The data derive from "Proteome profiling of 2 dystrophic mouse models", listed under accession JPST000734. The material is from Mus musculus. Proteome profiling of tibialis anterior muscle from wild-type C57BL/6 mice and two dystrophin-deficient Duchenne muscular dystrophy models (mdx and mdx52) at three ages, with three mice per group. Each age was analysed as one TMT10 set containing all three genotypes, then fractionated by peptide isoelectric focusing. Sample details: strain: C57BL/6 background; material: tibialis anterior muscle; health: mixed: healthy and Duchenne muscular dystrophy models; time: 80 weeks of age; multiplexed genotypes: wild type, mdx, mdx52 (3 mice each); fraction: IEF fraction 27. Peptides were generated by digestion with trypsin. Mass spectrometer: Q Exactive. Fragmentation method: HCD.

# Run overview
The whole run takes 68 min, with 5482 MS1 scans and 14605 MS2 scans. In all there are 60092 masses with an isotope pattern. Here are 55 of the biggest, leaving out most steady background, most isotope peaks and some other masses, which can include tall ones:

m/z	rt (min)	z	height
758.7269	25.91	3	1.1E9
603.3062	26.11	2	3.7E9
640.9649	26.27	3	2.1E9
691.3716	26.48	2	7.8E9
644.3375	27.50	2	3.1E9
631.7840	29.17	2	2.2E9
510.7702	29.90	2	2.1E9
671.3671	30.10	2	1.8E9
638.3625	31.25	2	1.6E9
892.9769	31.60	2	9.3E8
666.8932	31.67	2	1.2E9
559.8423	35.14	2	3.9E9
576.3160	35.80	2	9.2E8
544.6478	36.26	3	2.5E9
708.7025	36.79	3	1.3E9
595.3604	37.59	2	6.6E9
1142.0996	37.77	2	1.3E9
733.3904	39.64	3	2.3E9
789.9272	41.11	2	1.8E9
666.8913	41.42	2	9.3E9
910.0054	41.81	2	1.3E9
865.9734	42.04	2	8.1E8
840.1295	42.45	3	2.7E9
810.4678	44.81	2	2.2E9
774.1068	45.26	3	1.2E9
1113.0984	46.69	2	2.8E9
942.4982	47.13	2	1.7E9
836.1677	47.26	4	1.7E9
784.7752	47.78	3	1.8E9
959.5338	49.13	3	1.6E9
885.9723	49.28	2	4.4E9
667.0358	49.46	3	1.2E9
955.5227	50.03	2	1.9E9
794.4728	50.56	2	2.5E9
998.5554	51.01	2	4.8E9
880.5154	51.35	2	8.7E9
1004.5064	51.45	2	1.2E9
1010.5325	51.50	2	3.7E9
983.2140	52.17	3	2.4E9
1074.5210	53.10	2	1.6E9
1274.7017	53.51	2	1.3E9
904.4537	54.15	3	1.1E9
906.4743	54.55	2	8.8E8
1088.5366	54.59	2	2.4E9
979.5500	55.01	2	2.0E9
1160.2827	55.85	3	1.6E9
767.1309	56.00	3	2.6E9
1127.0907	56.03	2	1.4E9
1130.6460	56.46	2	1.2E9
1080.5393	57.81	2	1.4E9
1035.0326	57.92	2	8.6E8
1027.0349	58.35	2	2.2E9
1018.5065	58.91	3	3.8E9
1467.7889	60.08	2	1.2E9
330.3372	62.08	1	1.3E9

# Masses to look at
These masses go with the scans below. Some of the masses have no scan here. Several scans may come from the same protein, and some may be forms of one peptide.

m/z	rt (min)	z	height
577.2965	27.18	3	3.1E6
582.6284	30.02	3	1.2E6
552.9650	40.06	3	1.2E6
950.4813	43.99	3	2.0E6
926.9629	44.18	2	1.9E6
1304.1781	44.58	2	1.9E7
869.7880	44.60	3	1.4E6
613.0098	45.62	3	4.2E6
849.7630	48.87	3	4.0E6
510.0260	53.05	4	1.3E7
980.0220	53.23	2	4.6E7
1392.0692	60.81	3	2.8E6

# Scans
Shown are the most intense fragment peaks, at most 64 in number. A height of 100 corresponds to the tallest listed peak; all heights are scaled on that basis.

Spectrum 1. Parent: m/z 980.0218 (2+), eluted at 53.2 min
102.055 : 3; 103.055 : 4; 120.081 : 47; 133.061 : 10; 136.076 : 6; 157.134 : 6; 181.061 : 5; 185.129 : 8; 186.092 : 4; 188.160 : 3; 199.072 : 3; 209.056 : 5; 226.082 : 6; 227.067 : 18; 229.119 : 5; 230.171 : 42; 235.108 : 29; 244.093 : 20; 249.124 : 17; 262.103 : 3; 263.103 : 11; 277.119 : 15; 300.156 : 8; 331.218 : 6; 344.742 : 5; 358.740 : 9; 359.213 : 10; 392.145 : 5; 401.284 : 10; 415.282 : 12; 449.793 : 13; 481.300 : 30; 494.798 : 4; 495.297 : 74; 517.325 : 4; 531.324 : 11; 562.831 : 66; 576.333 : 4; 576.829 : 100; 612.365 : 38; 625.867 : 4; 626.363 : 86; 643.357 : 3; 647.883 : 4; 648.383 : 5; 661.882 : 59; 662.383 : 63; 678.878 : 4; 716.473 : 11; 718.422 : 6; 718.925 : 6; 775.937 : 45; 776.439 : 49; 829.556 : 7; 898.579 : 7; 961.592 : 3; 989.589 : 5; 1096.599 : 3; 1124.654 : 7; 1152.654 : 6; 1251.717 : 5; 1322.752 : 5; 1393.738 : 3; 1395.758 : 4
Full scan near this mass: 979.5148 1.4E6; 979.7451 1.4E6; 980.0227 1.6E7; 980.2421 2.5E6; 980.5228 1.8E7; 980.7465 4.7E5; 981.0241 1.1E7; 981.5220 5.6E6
Putative peptide: [TMT6plex]-EK[TMT6plex]LC[Carbamidomethyl]YVALDFEN
Confidence: 99%
Protein: Actin, alpha skeletal muscle (Acta1, P68134) (or a close relative)
Peak assignments: 102.055 E immonium; 120.081 F immonium; 133.061 y(1); 136.076 Y immonium; 230.171 cleaved tag; 244.093 y(2)-H2O; 262.103 y(2); 300.156 int. ALD; 331.218 a(1); 359.213 b(1); 392.145 y(3)-NH3; 626.363 b(6)^2+; 661.882 b(7)^2+; 662.383 b(7)^2+ isotope; 716.473 b(2); 718.422 b(8)^2+; 718.925 b(8)^2+ isotope; 775.937 b(9)^2+; 776.439 b(9)^2+ isotope; 829.556 b(3); 961.592 a(4); 989.589 b(4); 1124.654 a(5); 1152.654 b(5); 1251.717 b(6); 1322.752 b(7)

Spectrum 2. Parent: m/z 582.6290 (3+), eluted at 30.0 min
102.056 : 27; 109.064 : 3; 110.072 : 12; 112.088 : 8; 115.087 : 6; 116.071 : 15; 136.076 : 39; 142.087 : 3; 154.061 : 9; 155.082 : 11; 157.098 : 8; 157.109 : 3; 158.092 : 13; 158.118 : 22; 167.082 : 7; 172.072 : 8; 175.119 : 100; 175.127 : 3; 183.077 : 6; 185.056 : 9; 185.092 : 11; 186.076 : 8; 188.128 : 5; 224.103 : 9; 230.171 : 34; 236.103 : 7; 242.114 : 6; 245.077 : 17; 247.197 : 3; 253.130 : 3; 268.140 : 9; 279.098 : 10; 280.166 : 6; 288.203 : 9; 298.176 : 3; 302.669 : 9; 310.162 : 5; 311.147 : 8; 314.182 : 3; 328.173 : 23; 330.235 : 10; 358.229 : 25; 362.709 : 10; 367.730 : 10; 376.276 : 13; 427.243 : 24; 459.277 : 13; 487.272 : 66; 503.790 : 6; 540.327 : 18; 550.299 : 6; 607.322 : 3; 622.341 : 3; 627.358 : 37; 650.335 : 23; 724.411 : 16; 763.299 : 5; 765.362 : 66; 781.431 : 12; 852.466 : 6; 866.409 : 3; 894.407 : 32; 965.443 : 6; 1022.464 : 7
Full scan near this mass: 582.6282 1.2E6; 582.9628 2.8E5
Putative peptide: [TMT6plex]-QEYDEAGPSIVH[Oxidation]R
Confidence: 90%
Protein: Actin, alpha skeletal muscle (Acta1, P68134) (or a close relative)
Peak assignments: 102.056 E immonium; 110.072 H immonium; 112.088 R-NH3 immonium; 136.076 Y immonium; 155.082 int. GP; 157.098 int. PS-CO; 157.109 y(1)-H2O; 158.092 y(1)-NH3; 167.082 int. PS-H2O; 175.119 y(1); 185.092 int. PS; 224.103 int. GPS-H2O; 230.171 cleaved tag; 242.114 int. GPS; 245.077 int. DE; 253.130 int. VH[Oxidation]; 279.098 int. YD; 280.166 int. PSI-H2O; 298.176 int. PSI; 310.162 y(2)-H2O; 311.147 y(2)-NH3; 314.182 y(5)^2+; 328.173 y(2); 330.235 a(1); 358.229 b(1); 362.709 y(6)^2+; 427.243 y(3); 459.277 a(2); 487.272 b(2); 540.327 y(4); 550.299 int. PSIVH[Oxidation]; 622.341 a(3); 627.358 y(5); 650.335 b(3); 724.411 y(6); 765.362 b(4); 781.431 y(7); 852.466 y(8); 866.409 a(5); 894.407 b(5); 965.443 b(6); 1022.464 b(7)

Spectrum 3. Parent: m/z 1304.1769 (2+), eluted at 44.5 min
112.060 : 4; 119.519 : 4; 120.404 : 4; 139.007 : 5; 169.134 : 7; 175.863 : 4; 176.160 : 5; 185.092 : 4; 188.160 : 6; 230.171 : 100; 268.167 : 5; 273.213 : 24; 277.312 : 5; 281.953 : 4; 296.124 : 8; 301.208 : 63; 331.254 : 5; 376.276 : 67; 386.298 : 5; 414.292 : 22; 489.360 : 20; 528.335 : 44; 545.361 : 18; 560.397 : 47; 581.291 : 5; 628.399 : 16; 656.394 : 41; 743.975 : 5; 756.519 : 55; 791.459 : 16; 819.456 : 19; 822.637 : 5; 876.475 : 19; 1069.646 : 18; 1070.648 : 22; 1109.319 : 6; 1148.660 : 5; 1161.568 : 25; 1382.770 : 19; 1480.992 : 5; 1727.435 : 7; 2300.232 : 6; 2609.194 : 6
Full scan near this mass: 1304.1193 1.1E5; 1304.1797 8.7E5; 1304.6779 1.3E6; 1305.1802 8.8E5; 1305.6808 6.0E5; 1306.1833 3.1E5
Putative peptide: [TMT6plex]-ALNQYGM[Oxidation]SDPSEPSEPVALK[TMT6plex]
Confidence: 99%
Protein: Myomesin-3 (Myom3, A2ABU4)
Peak assignments: 185.092 int. PS; 230.171 cleaved tag; 268.167 int. PVA; 273.213 a(1); 301.208 b(1); 376.276 y(1); 386.298 a(2); 414.292 b(2); 489.360 y(2); 528.335 b(3); 560.397 y(3); 581.291 int. PSEPVA; 628.399 a(4); 656.394 b(4); 756.519 y(5); 791.459 a(5); 819.456 b(5); 876.475 b(6); 1069.646 y(8); 1070.648 y(8) isotope; 1161.568 b(9)-CH4SO; 1382.770 y(11)

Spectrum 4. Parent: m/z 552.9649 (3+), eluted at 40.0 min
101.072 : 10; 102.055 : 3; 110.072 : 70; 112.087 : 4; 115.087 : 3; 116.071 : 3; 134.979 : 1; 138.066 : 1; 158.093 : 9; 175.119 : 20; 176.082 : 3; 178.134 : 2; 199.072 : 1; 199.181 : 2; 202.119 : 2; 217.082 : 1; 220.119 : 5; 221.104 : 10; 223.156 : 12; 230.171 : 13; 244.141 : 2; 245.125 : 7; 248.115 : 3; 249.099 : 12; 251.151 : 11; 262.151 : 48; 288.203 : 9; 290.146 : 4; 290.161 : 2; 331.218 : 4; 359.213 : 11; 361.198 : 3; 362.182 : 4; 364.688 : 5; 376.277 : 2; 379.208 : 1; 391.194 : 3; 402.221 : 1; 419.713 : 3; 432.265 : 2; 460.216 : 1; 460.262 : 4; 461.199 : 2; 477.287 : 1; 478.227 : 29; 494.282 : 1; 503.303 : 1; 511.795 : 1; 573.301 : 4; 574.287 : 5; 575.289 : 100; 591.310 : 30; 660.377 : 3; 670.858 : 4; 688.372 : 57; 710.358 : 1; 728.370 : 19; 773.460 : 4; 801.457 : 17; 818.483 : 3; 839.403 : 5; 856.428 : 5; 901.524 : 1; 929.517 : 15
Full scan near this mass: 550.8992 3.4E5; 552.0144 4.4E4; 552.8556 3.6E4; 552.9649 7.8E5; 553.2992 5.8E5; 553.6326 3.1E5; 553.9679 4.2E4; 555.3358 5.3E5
Putative peptide: [TMT6plex]-ETDLLQHLSESR
Confidence: 99%
Protein: Carnitine O-palmitoyltransferase 1, muscle isoform (Cpt1b, Q924X2)
Peak assignments: 101.072 Q immonium; 102.055 E immonium; 110.072 H immonium; 112.087 R-NH3 immonium; 158.093 y(1)-NH3; 175.119 y(1); 199.072 int. TD-H2O; 217.082 int. TD; 223.156 int. HL-CO; 230.171 cleaved tag; 244.141 y(2)-H2O; 245.125 y(2)-NH3; 251.151 int. HL; 262.151 y(2); 331.218 a(1); 359.213 b(1); 364.688 y(6)^2+; 379.208 int. LQH; 391.194 y(3); 419.713 y(7)-H2O^2+; 432.265 a(2); 460.216 y(4)-H2O; 460.262 b(2); 461.199 y(4)-NH3; 478.227 y(4); 573.301 y(5)-H2O; 574.287 y(5)-NH3; 575.289 b(3); 591.310 y(5); 660.377 a(4); 688.372 b(4); 710.358 y(6)-H2O; 728.370 y(6); 773.460 a(5); 801.457 b(5); 839.403 y(7)-NH3; 856.428 y(7); 901.524 a(6); 929.517 b(6)

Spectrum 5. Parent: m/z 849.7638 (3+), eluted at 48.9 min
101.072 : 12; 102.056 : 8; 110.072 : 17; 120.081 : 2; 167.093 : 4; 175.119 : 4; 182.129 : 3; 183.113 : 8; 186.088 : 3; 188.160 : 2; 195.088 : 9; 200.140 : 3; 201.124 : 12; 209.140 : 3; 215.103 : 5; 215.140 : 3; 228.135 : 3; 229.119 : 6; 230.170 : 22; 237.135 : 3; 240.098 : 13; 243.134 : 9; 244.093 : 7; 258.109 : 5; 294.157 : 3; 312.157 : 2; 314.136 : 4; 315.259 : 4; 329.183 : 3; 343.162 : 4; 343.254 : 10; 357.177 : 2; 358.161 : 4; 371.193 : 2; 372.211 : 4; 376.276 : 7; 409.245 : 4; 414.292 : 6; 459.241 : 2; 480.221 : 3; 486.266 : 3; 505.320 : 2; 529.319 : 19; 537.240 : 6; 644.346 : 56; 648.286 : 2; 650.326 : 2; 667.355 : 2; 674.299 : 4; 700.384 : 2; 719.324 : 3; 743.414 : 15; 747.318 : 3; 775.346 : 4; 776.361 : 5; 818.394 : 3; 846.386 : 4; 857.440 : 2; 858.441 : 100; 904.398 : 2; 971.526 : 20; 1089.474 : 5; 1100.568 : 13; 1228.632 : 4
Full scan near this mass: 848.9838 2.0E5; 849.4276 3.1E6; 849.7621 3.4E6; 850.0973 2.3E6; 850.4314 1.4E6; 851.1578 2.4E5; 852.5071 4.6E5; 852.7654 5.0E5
Putative peptide: [TMT6plex]-LADDVDLEQVANETHGHVGADL
Confidence: 90%
Protein: Transitional endoplasmic reticulum ATPase (Vcp, Q01853)
Peak assignments: 101.072 Q immonium; 102.056 E immonium; 110.072 H immonium; 167.093 int. HG-CO; 186.088 int. AN; 195.088 int. HG; 200.140 int. QV-CO; 209.140 int. HV-CO; 215.103 int. DV; 215.140 int. LE-CO; 228.135 int. QV; 229.119 y(2)-H2O; 230.170 cleaved tag; 237.135 int. HV; 240.098 int. EQ-H2O; 243.134 int. LE; 244.093 int. NE; 258.109 int. EQ; 294.157 int. GHV; 315.259 a(1); 343.162 int. VGAD; 343.254 b(1); 357.177 y(4)-H2O; 358.161 int. DLE; 371.193 int. LEQ; 414.292 b(2); 529.319 b(3); 644.346 b(4); 650.326 y(7)-H2O; 743.414 b(5); 858.441 b(6); 971.526 b(7); 1100.568 b(8); 1228.632 b(9)

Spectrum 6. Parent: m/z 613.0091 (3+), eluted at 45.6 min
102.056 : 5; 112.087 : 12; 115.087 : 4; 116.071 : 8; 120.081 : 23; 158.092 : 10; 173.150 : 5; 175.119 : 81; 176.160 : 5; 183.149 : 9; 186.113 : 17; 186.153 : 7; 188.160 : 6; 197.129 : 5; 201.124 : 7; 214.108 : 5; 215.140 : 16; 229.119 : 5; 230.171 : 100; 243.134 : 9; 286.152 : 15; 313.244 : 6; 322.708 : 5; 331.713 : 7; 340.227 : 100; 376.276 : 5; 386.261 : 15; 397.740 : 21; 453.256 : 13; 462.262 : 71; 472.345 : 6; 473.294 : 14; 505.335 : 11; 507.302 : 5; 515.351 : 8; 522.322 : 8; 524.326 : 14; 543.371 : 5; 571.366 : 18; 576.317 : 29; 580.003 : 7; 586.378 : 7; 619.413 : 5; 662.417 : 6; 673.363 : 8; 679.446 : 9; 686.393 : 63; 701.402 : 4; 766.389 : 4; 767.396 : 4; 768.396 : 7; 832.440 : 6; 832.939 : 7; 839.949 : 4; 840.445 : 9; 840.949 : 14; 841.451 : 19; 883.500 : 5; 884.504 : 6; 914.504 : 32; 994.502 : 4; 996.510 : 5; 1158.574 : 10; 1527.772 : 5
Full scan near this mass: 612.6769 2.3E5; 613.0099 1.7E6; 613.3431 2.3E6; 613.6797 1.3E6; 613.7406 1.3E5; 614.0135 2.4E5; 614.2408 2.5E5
Putative peptide: [TMT6plex]-LK[Succinyl]DIDEDFK[TMT6plex]R
Confidence: 90%
Protein: Atlastin-2 (Atl2, Q6PA06)
Peak assignments: 102.056 E immonium; 112.087 R-NH3 immonium; 120.081 F immonium; 158.092 y(1)-NH3; 175.119 y(1); 201.124 int. DI-CO; 229.119 int. DI; 230.171 cleaved tag; 331.713 y(3)-NH3^2+; 340.227 y(3)^2+; 397.740 y(4)^2+; 453.256 y(5)-H2O^2+; 462.262 y(5)^2+; 505.335 int. FK[TMT6plex]; 515.351 y(2)-NH3; 543.371 a(2); 571.366 b(2); 576.317 y(7)^2+; 662.417 y(3)-NH3; 679.446 y(3); 686.393 b(3); 914.504 b(5); 1158.574 b(7)

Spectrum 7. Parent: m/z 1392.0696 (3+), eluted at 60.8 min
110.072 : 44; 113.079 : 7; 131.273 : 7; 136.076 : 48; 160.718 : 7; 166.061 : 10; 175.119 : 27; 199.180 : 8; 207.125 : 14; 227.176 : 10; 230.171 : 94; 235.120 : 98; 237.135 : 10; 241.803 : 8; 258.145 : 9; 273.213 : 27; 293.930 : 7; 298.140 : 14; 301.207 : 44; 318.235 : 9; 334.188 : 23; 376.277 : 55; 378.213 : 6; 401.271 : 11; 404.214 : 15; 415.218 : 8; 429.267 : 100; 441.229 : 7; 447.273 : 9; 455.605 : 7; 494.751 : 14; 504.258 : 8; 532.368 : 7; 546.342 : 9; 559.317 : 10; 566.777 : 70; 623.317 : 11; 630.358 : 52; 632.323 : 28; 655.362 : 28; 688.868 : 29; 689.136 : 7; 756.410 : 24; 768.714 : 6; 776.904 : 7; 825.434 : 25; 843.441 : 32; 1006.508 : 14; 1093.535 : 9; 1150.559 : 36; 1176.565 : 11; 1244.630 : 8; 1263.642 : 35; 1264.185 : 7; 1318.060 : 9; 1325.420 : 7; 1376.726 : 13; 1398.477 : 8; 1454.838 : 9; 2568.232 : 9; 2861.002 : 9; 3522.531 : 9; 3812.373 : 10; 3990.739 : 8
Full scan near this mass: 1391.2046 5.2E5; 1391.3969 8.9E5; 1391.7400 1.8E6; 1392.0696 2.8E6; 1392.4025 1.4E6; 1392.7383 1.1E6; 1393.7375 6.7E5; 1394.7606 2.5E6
Putative peptide: [TMT6plex]-AQPETSYSGLLIDSLVLQPHVLVLEM[Oxidation]FSGGDAAALER via the M+2 peak
Confidence: 80%
Protein: Laminin subunit beta-2 (Lamb2, Q61292), if the peptide is right
Peak assignments: 110.072 H immonium; 136.076 Y immonium; 175.119 y(1); 199.180 int. LL-CO; 207.125 int. PH-CO; 227.176 int. LL; 230.171 cleaved tag; 235.120 int. PH; 237.135 int. HV; 258.145 int. SGL; 273.213 a(1); 301.207 b(1); 334.188 int. PHV; 401.271 a(2); 415.218 int. DSLV; 429.267 b(2); 447.273 int. PHVL; 546.342 int. PHVLV; 559.317 y(5); 630.358 y(6); 655.362 b(4); 756.410 b(5); 825.434 b(6)-H2O; 843.441 b(6); 1006.508 b(7); 1093.535 b(8); 1150.559 b(9); 1176.565 y(12)-CH4SO; 1263.642 b(10); 1376.726 b(11)

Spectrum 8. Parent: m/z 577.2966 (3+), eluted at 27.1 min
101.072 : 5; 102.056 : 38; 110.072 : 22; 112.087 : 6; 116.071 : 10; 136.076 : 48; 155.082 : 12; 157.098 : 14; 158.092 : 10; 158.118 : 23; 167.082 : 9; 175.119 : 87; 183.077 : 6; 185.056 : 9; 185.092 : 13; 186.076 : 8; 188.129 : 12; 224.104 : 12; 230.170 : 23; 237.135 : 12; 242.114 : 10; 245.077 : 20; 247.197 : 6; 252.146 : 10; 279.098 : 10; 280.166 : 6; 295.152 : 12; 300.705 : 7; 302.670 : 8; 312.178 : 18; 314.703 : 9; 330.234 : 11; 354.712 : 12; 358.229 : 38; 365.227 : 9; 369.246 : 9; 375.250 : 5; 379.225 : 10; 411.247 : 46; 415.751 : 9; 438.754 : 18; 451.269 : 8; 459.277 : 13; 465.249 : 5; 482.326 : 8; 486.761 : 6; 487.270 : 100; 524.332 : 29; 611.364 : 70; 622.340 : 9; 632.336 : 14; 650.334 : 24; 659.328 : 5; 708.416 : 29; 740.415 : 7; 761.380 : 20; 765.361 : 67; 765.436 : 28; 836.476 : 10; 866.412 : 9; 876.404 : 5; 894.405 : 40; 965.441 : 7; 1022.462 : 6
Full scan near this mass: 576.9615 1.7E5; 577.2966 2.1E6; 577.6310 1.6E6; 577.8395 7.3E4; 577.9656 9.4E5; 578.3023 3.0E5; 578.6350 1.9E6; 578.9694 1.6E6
Relative to scan 2, the neutral mass is about 16.00 Da lighter. Shared peaks include that scan's b(1), b(2), b(3), b(4), b(5), b(6), b(7) and y(1). Shifted by that mass: that scan's y(2) to 312.178, y(3) to 411.247, y(4) to 524.332, y(5) to 611.364, y(6) to 708.416.
Putative peptide: [TMT6plex]-QEYDEAGPSIVHR
Confidence: 99%
Protein: Actin, alpha skeletal muscle (Acta1, P68134) (or a close relative)
Peak assignments: 101.072 Q immonium; 102.056 E immonium; 110.072 H immonium; 112.087 R-NH3 immonium; 136.076 Y immonium; 155.082 int. GP; 157.098 int. PS-CO; 158.092 y(1)-NH3; 167.082 int. PS-H2O; 175.119 y(1); 185.092 int. PS; 224.104 int. GPS-H2O; 230.170 cleaved tag; 237.135 int. VH; 242.114 int. GPS; 245.077 int. DE; 279.098 int. YD; 295.152 y(2)-NH3; 312.178 y(2); 330.234 a(1); 354.712 y(6)^2+; 358.229 b(1); 411.247 y(3); 459.277 a(2); 487.270 b(2); 524.332 y(4); 611.364 y(5); 622.340 a(3); 650.334 b(3); 708.416 y(6); 765.361 b(4); 765.436 y(7); 836.476 y(8); 866.412 a(5); 894.405 b(5); 965.441 b(6); 1022.462 b(7)

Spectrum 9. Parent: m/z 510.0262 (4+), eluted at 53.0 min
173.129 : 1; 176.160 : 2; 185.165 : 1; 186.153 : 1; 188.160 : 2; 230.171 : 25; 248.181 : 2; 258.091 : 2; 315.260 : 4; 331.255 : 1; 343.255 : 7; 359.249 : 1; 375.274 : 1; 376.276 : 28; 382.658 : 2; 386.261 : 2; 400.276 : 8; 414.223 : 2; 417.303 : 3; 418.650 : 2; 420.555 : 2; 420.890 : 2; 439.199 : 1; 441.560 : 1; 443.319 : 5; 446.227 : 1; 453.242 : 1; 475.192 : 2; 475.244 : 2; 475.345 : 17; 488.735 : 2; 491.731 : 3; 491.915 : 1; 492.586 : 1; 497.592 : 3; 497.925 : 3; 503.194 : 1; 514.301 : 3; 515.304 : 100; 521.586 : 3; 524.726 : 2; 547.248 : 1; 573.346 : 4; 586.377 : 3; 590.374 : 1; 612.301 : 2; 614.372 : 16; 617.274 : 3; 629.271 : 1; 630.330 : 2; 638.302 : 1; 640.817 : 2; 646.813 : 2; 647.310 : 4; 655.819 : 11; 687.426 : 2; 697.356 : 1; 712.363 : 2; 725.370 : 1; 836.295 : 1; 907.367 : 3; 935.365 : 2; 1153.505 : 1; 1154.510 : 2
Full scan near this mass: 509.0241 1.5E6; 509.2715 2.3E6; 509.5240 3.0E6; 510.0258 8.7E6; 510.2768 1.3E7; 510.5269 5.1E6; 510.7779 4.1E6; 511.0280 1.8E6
Putative peptide: [TMT6plex]-LGDVISIQPC[Carbamidomethyl]PDVK[TMT6plex] plus a calcium ion in place of two protons (+37.947 Da), site not determined
Confidence: 90%
Protein: Transitional endoplasmic reticulum ATPase (Vcp, Q01853)
Peak assignments: 230.171 cleaved tag; 258.091 int. PC[Carbamidomethyl]; 315.260 a(1); 343.255 b(1); 359.249 y(1)-NH3; 376.276 y(1); 400.276 b(2); 475.345 y(2); 491.731 y(6)^2+; 515.304 b(3); 547.248 y(7)-NH3^2+; 586.377 a(4); 612.301 y(8)^2+; 614.372 b(4); 646.813 y(9)-H2O^2+; 647.310 y(9)-NH3^2+; 655.819 y(9)^2+; 712.363 y(10)^2+; 725.370 y(4)

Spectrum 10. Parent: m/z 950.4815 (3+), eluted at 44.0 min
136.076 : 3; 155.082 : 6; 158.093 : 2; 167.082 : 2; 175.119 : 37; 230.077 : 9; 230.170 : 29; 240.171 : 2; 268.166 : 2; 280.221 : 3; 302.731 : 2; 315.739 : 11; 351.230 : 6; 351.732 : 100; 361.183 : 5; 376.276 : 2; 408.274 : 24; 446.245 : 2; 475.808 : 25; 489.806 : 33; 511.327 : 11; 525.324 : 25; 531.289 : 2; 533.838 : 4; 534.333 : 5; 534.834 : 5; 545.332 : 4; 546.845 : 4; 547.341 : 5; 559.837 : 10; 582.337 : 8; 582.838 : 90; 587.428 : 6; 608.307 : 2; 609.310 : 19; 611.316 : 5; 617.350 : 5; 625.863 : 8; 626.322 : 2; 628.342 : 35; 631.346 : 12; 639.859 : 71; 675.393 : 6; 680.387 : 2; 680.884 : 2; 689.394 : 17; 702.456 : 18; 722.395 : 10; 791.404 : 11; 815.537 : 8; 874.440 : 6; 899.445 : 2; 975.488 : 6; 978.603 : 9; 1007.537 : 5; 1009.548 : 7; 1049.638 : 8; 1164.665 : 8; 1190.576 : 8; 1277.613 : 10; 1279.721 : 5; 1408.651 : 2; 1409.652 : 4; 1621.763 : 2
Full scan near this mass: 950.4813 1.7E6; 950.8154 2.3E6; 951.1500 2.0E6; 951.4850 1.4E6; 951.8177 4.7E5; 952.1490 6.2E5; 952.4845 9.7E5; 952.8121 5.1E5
Putative peptide: [TMT6plex]-K[TMT6plex]DLYAN[Deamidated]NVM[Oxidation]SGGTTMYPGIADR
Confidence: 75%
Runners-up: [TMT6plex]-K[TMT6plex]DLYAN[Deamidated]NVMSGGTTM[Oxidation]YPGIADR (confidence 25%)
Same sequence; the site is what is uncertain.
Protein: Actin, alpha skeletal muscle (Acta1, P68134)
Peak assignments, assuming the first: 136.076 Y immonium; 155.082 int. PG; 158.093 y(1)-NH3; 175.119 y(1); 230.077 int. N[Deamidated]N; 230.170 cleaved tag; 268.166 int. PGI; 351.732 b(2)^2+; 361.183 y(3); 408.274 b(3)^2+; 489.806 b(4)^2+; 525.324 b(5)^2+; 531.289 y(5); 582.838 b(6)^2+; 587.428 b(1); 611.316 y(6)-NH3; 628.342 y(6); 631.346 b(7)-NH3^2+; 639.859 b(7)^2+; 680.387 b(8)-H2O^2+; 680.884 b(8)-NH3^2+; 689.394 b(8)^2+; 702.456 b(2); 791.404 y(7); 815.537 b(3); 978.603 b(4); 1049.638 b(5); 1164.665 b(6); 1408.651 y(14)-CH4SO; 1621.763 y(16)-CH4SO

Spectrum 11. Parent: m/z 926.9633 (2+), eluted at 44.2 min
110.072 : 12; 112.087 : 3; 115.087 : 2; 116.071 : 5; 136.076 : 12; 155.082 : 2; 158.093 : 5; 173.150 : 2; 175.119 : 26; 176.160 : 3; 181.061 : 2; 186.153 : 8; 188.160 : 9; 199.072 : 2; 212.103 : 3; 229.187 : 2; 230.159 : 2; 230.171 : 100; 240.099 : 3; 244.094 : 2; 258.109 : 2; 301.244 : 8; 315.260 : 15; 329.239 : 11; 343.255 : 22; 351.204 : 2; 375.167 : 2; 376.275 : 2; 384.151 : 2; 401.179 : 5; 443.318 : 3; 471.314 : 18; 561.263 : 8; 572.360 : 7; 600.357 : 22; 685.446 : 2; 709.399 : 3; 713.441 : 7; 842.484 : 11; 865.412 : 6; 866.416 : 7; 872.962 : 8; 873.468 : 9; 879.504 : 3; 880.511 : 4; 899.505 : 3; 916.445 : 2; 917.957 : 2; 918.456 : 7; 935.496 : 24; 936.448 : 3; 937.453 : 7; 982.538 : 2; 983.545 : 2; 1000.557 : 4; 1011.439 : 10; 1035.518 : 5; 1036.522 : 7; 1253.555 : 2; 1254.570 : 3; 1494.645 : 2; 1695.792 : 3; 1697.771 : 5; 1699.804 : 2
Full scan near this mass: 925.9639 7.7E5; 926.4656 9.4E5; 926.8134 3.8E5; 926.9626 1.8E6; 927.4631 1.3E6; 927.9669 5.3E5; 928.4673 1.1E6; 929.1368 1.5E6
Putative peptide: [TMT6plex]-LQELEGTYEE[Methyl]NER
Confidence: 80%
Runners-up: [TMT6plex]-LQELEGTYEENE[Methyl]R (confidence 5%)
Same sequence; the site is what is uncertain.
Protein: Laminin subunit beta-2 (Lamb2, Q61292)
Peak assignments, assuming the first: 112.087 R-NH3 immonium; 136.076 Y immonium; 158.093 y(1)-NH3; 175.119 y(1); 230.171 cleaved tag; 315.260 a(1); 343.255 b(1); 401.179 y(3)-NH3; 443.318 a(2); 471.314 b(2); 561.263 y(4); 572.360 a(3); 600.357 b(3); 685.446 a(4); 713.441 b(4); 842.484 b(5); 899.505 b(6); 917.957 precursor-H2O^2+; 918.456 precursor-NH3^2+; 982.538 b(7)-H2O; 983.545 b(7)-H2O isotope; 1000.557 b(7); 1011.439 y(8)

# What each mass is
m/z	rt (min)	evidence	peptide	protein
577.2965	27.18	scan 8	[TMT6plex]-QEYDEAGPSIVHR	Acta1 (or a close relative)
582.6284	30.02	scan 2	[TMT6plex]-QEYDEAGPSIVH[Oxidation]R	Acta1 (or a close relative)
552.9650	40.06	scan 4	[TMT6plex]-ETDLLQHLSESR	Cpt1b
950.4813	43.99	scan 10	[TMT6plex]-K[TMT6plex]DLYAN[Deamidated]NVM[Oxidation]SGGTTMYPGIADR (site uncertain)	Acta1
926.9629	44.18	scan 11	[TMT6plex]-LQELEGTYEE[Methyl]NER (site uncertain)	Lamb2
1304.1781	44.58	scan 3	[TMT6plex]-ALNQYGM[Oxidation]SDPSEPSEPVALK[TMT6plex]	Myom3
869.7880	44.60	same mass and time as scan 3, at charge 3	[TMT6plex]-ALNQYGM[Oxidation]SDPSEPSEPVALK[TMT6plex]	Myom3
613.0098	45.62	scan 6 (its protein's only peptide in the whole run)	[TMT6plex]-LK[Succinyl]DIDEDFK[TMT6plex]R	Atl2 (rests on one peptide)
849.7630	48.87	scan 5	[TMT6plex]-LADDVDLEQVANETHGHVGADL	Vcp
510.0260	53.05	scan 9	[TMT6plex]-LGDVISIQPC[Carbamidomethyl]PDVK[TMT6plex] with a calcium ion in place of two protons (+37.947 Da) (unlocalised)	Vcp
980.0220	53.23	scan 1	[TMT6plex]-EK[TMT6plex]LC[Carbamidomethyl]YVALDFEN	Acta1 (or a close relative)
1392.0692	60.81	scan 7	[TMT6plex]-AQPETSYSGLLIDSLVLQPHVLVLEM[Oxidation]FSGGDAAALER via the M+2 peak (uncertain)	Lamb2, if the peptide is right

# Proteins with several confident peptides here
- Scans 1, 2, 8 and 10: 3 peptides of Actin, alpha skeletal muscle (Acta1, P68134). These scans cover residues 216-227, 293-314 and 362-374 of its 377 residues. 2 of the peptides could also come from a close relative.
- Scans 5 and 9: 2 peptides of Transitional endoplasmic reticulum ATPase (Vcp, Q01853). These scans cover residues 96-109 and 390-411 of its 806 residues.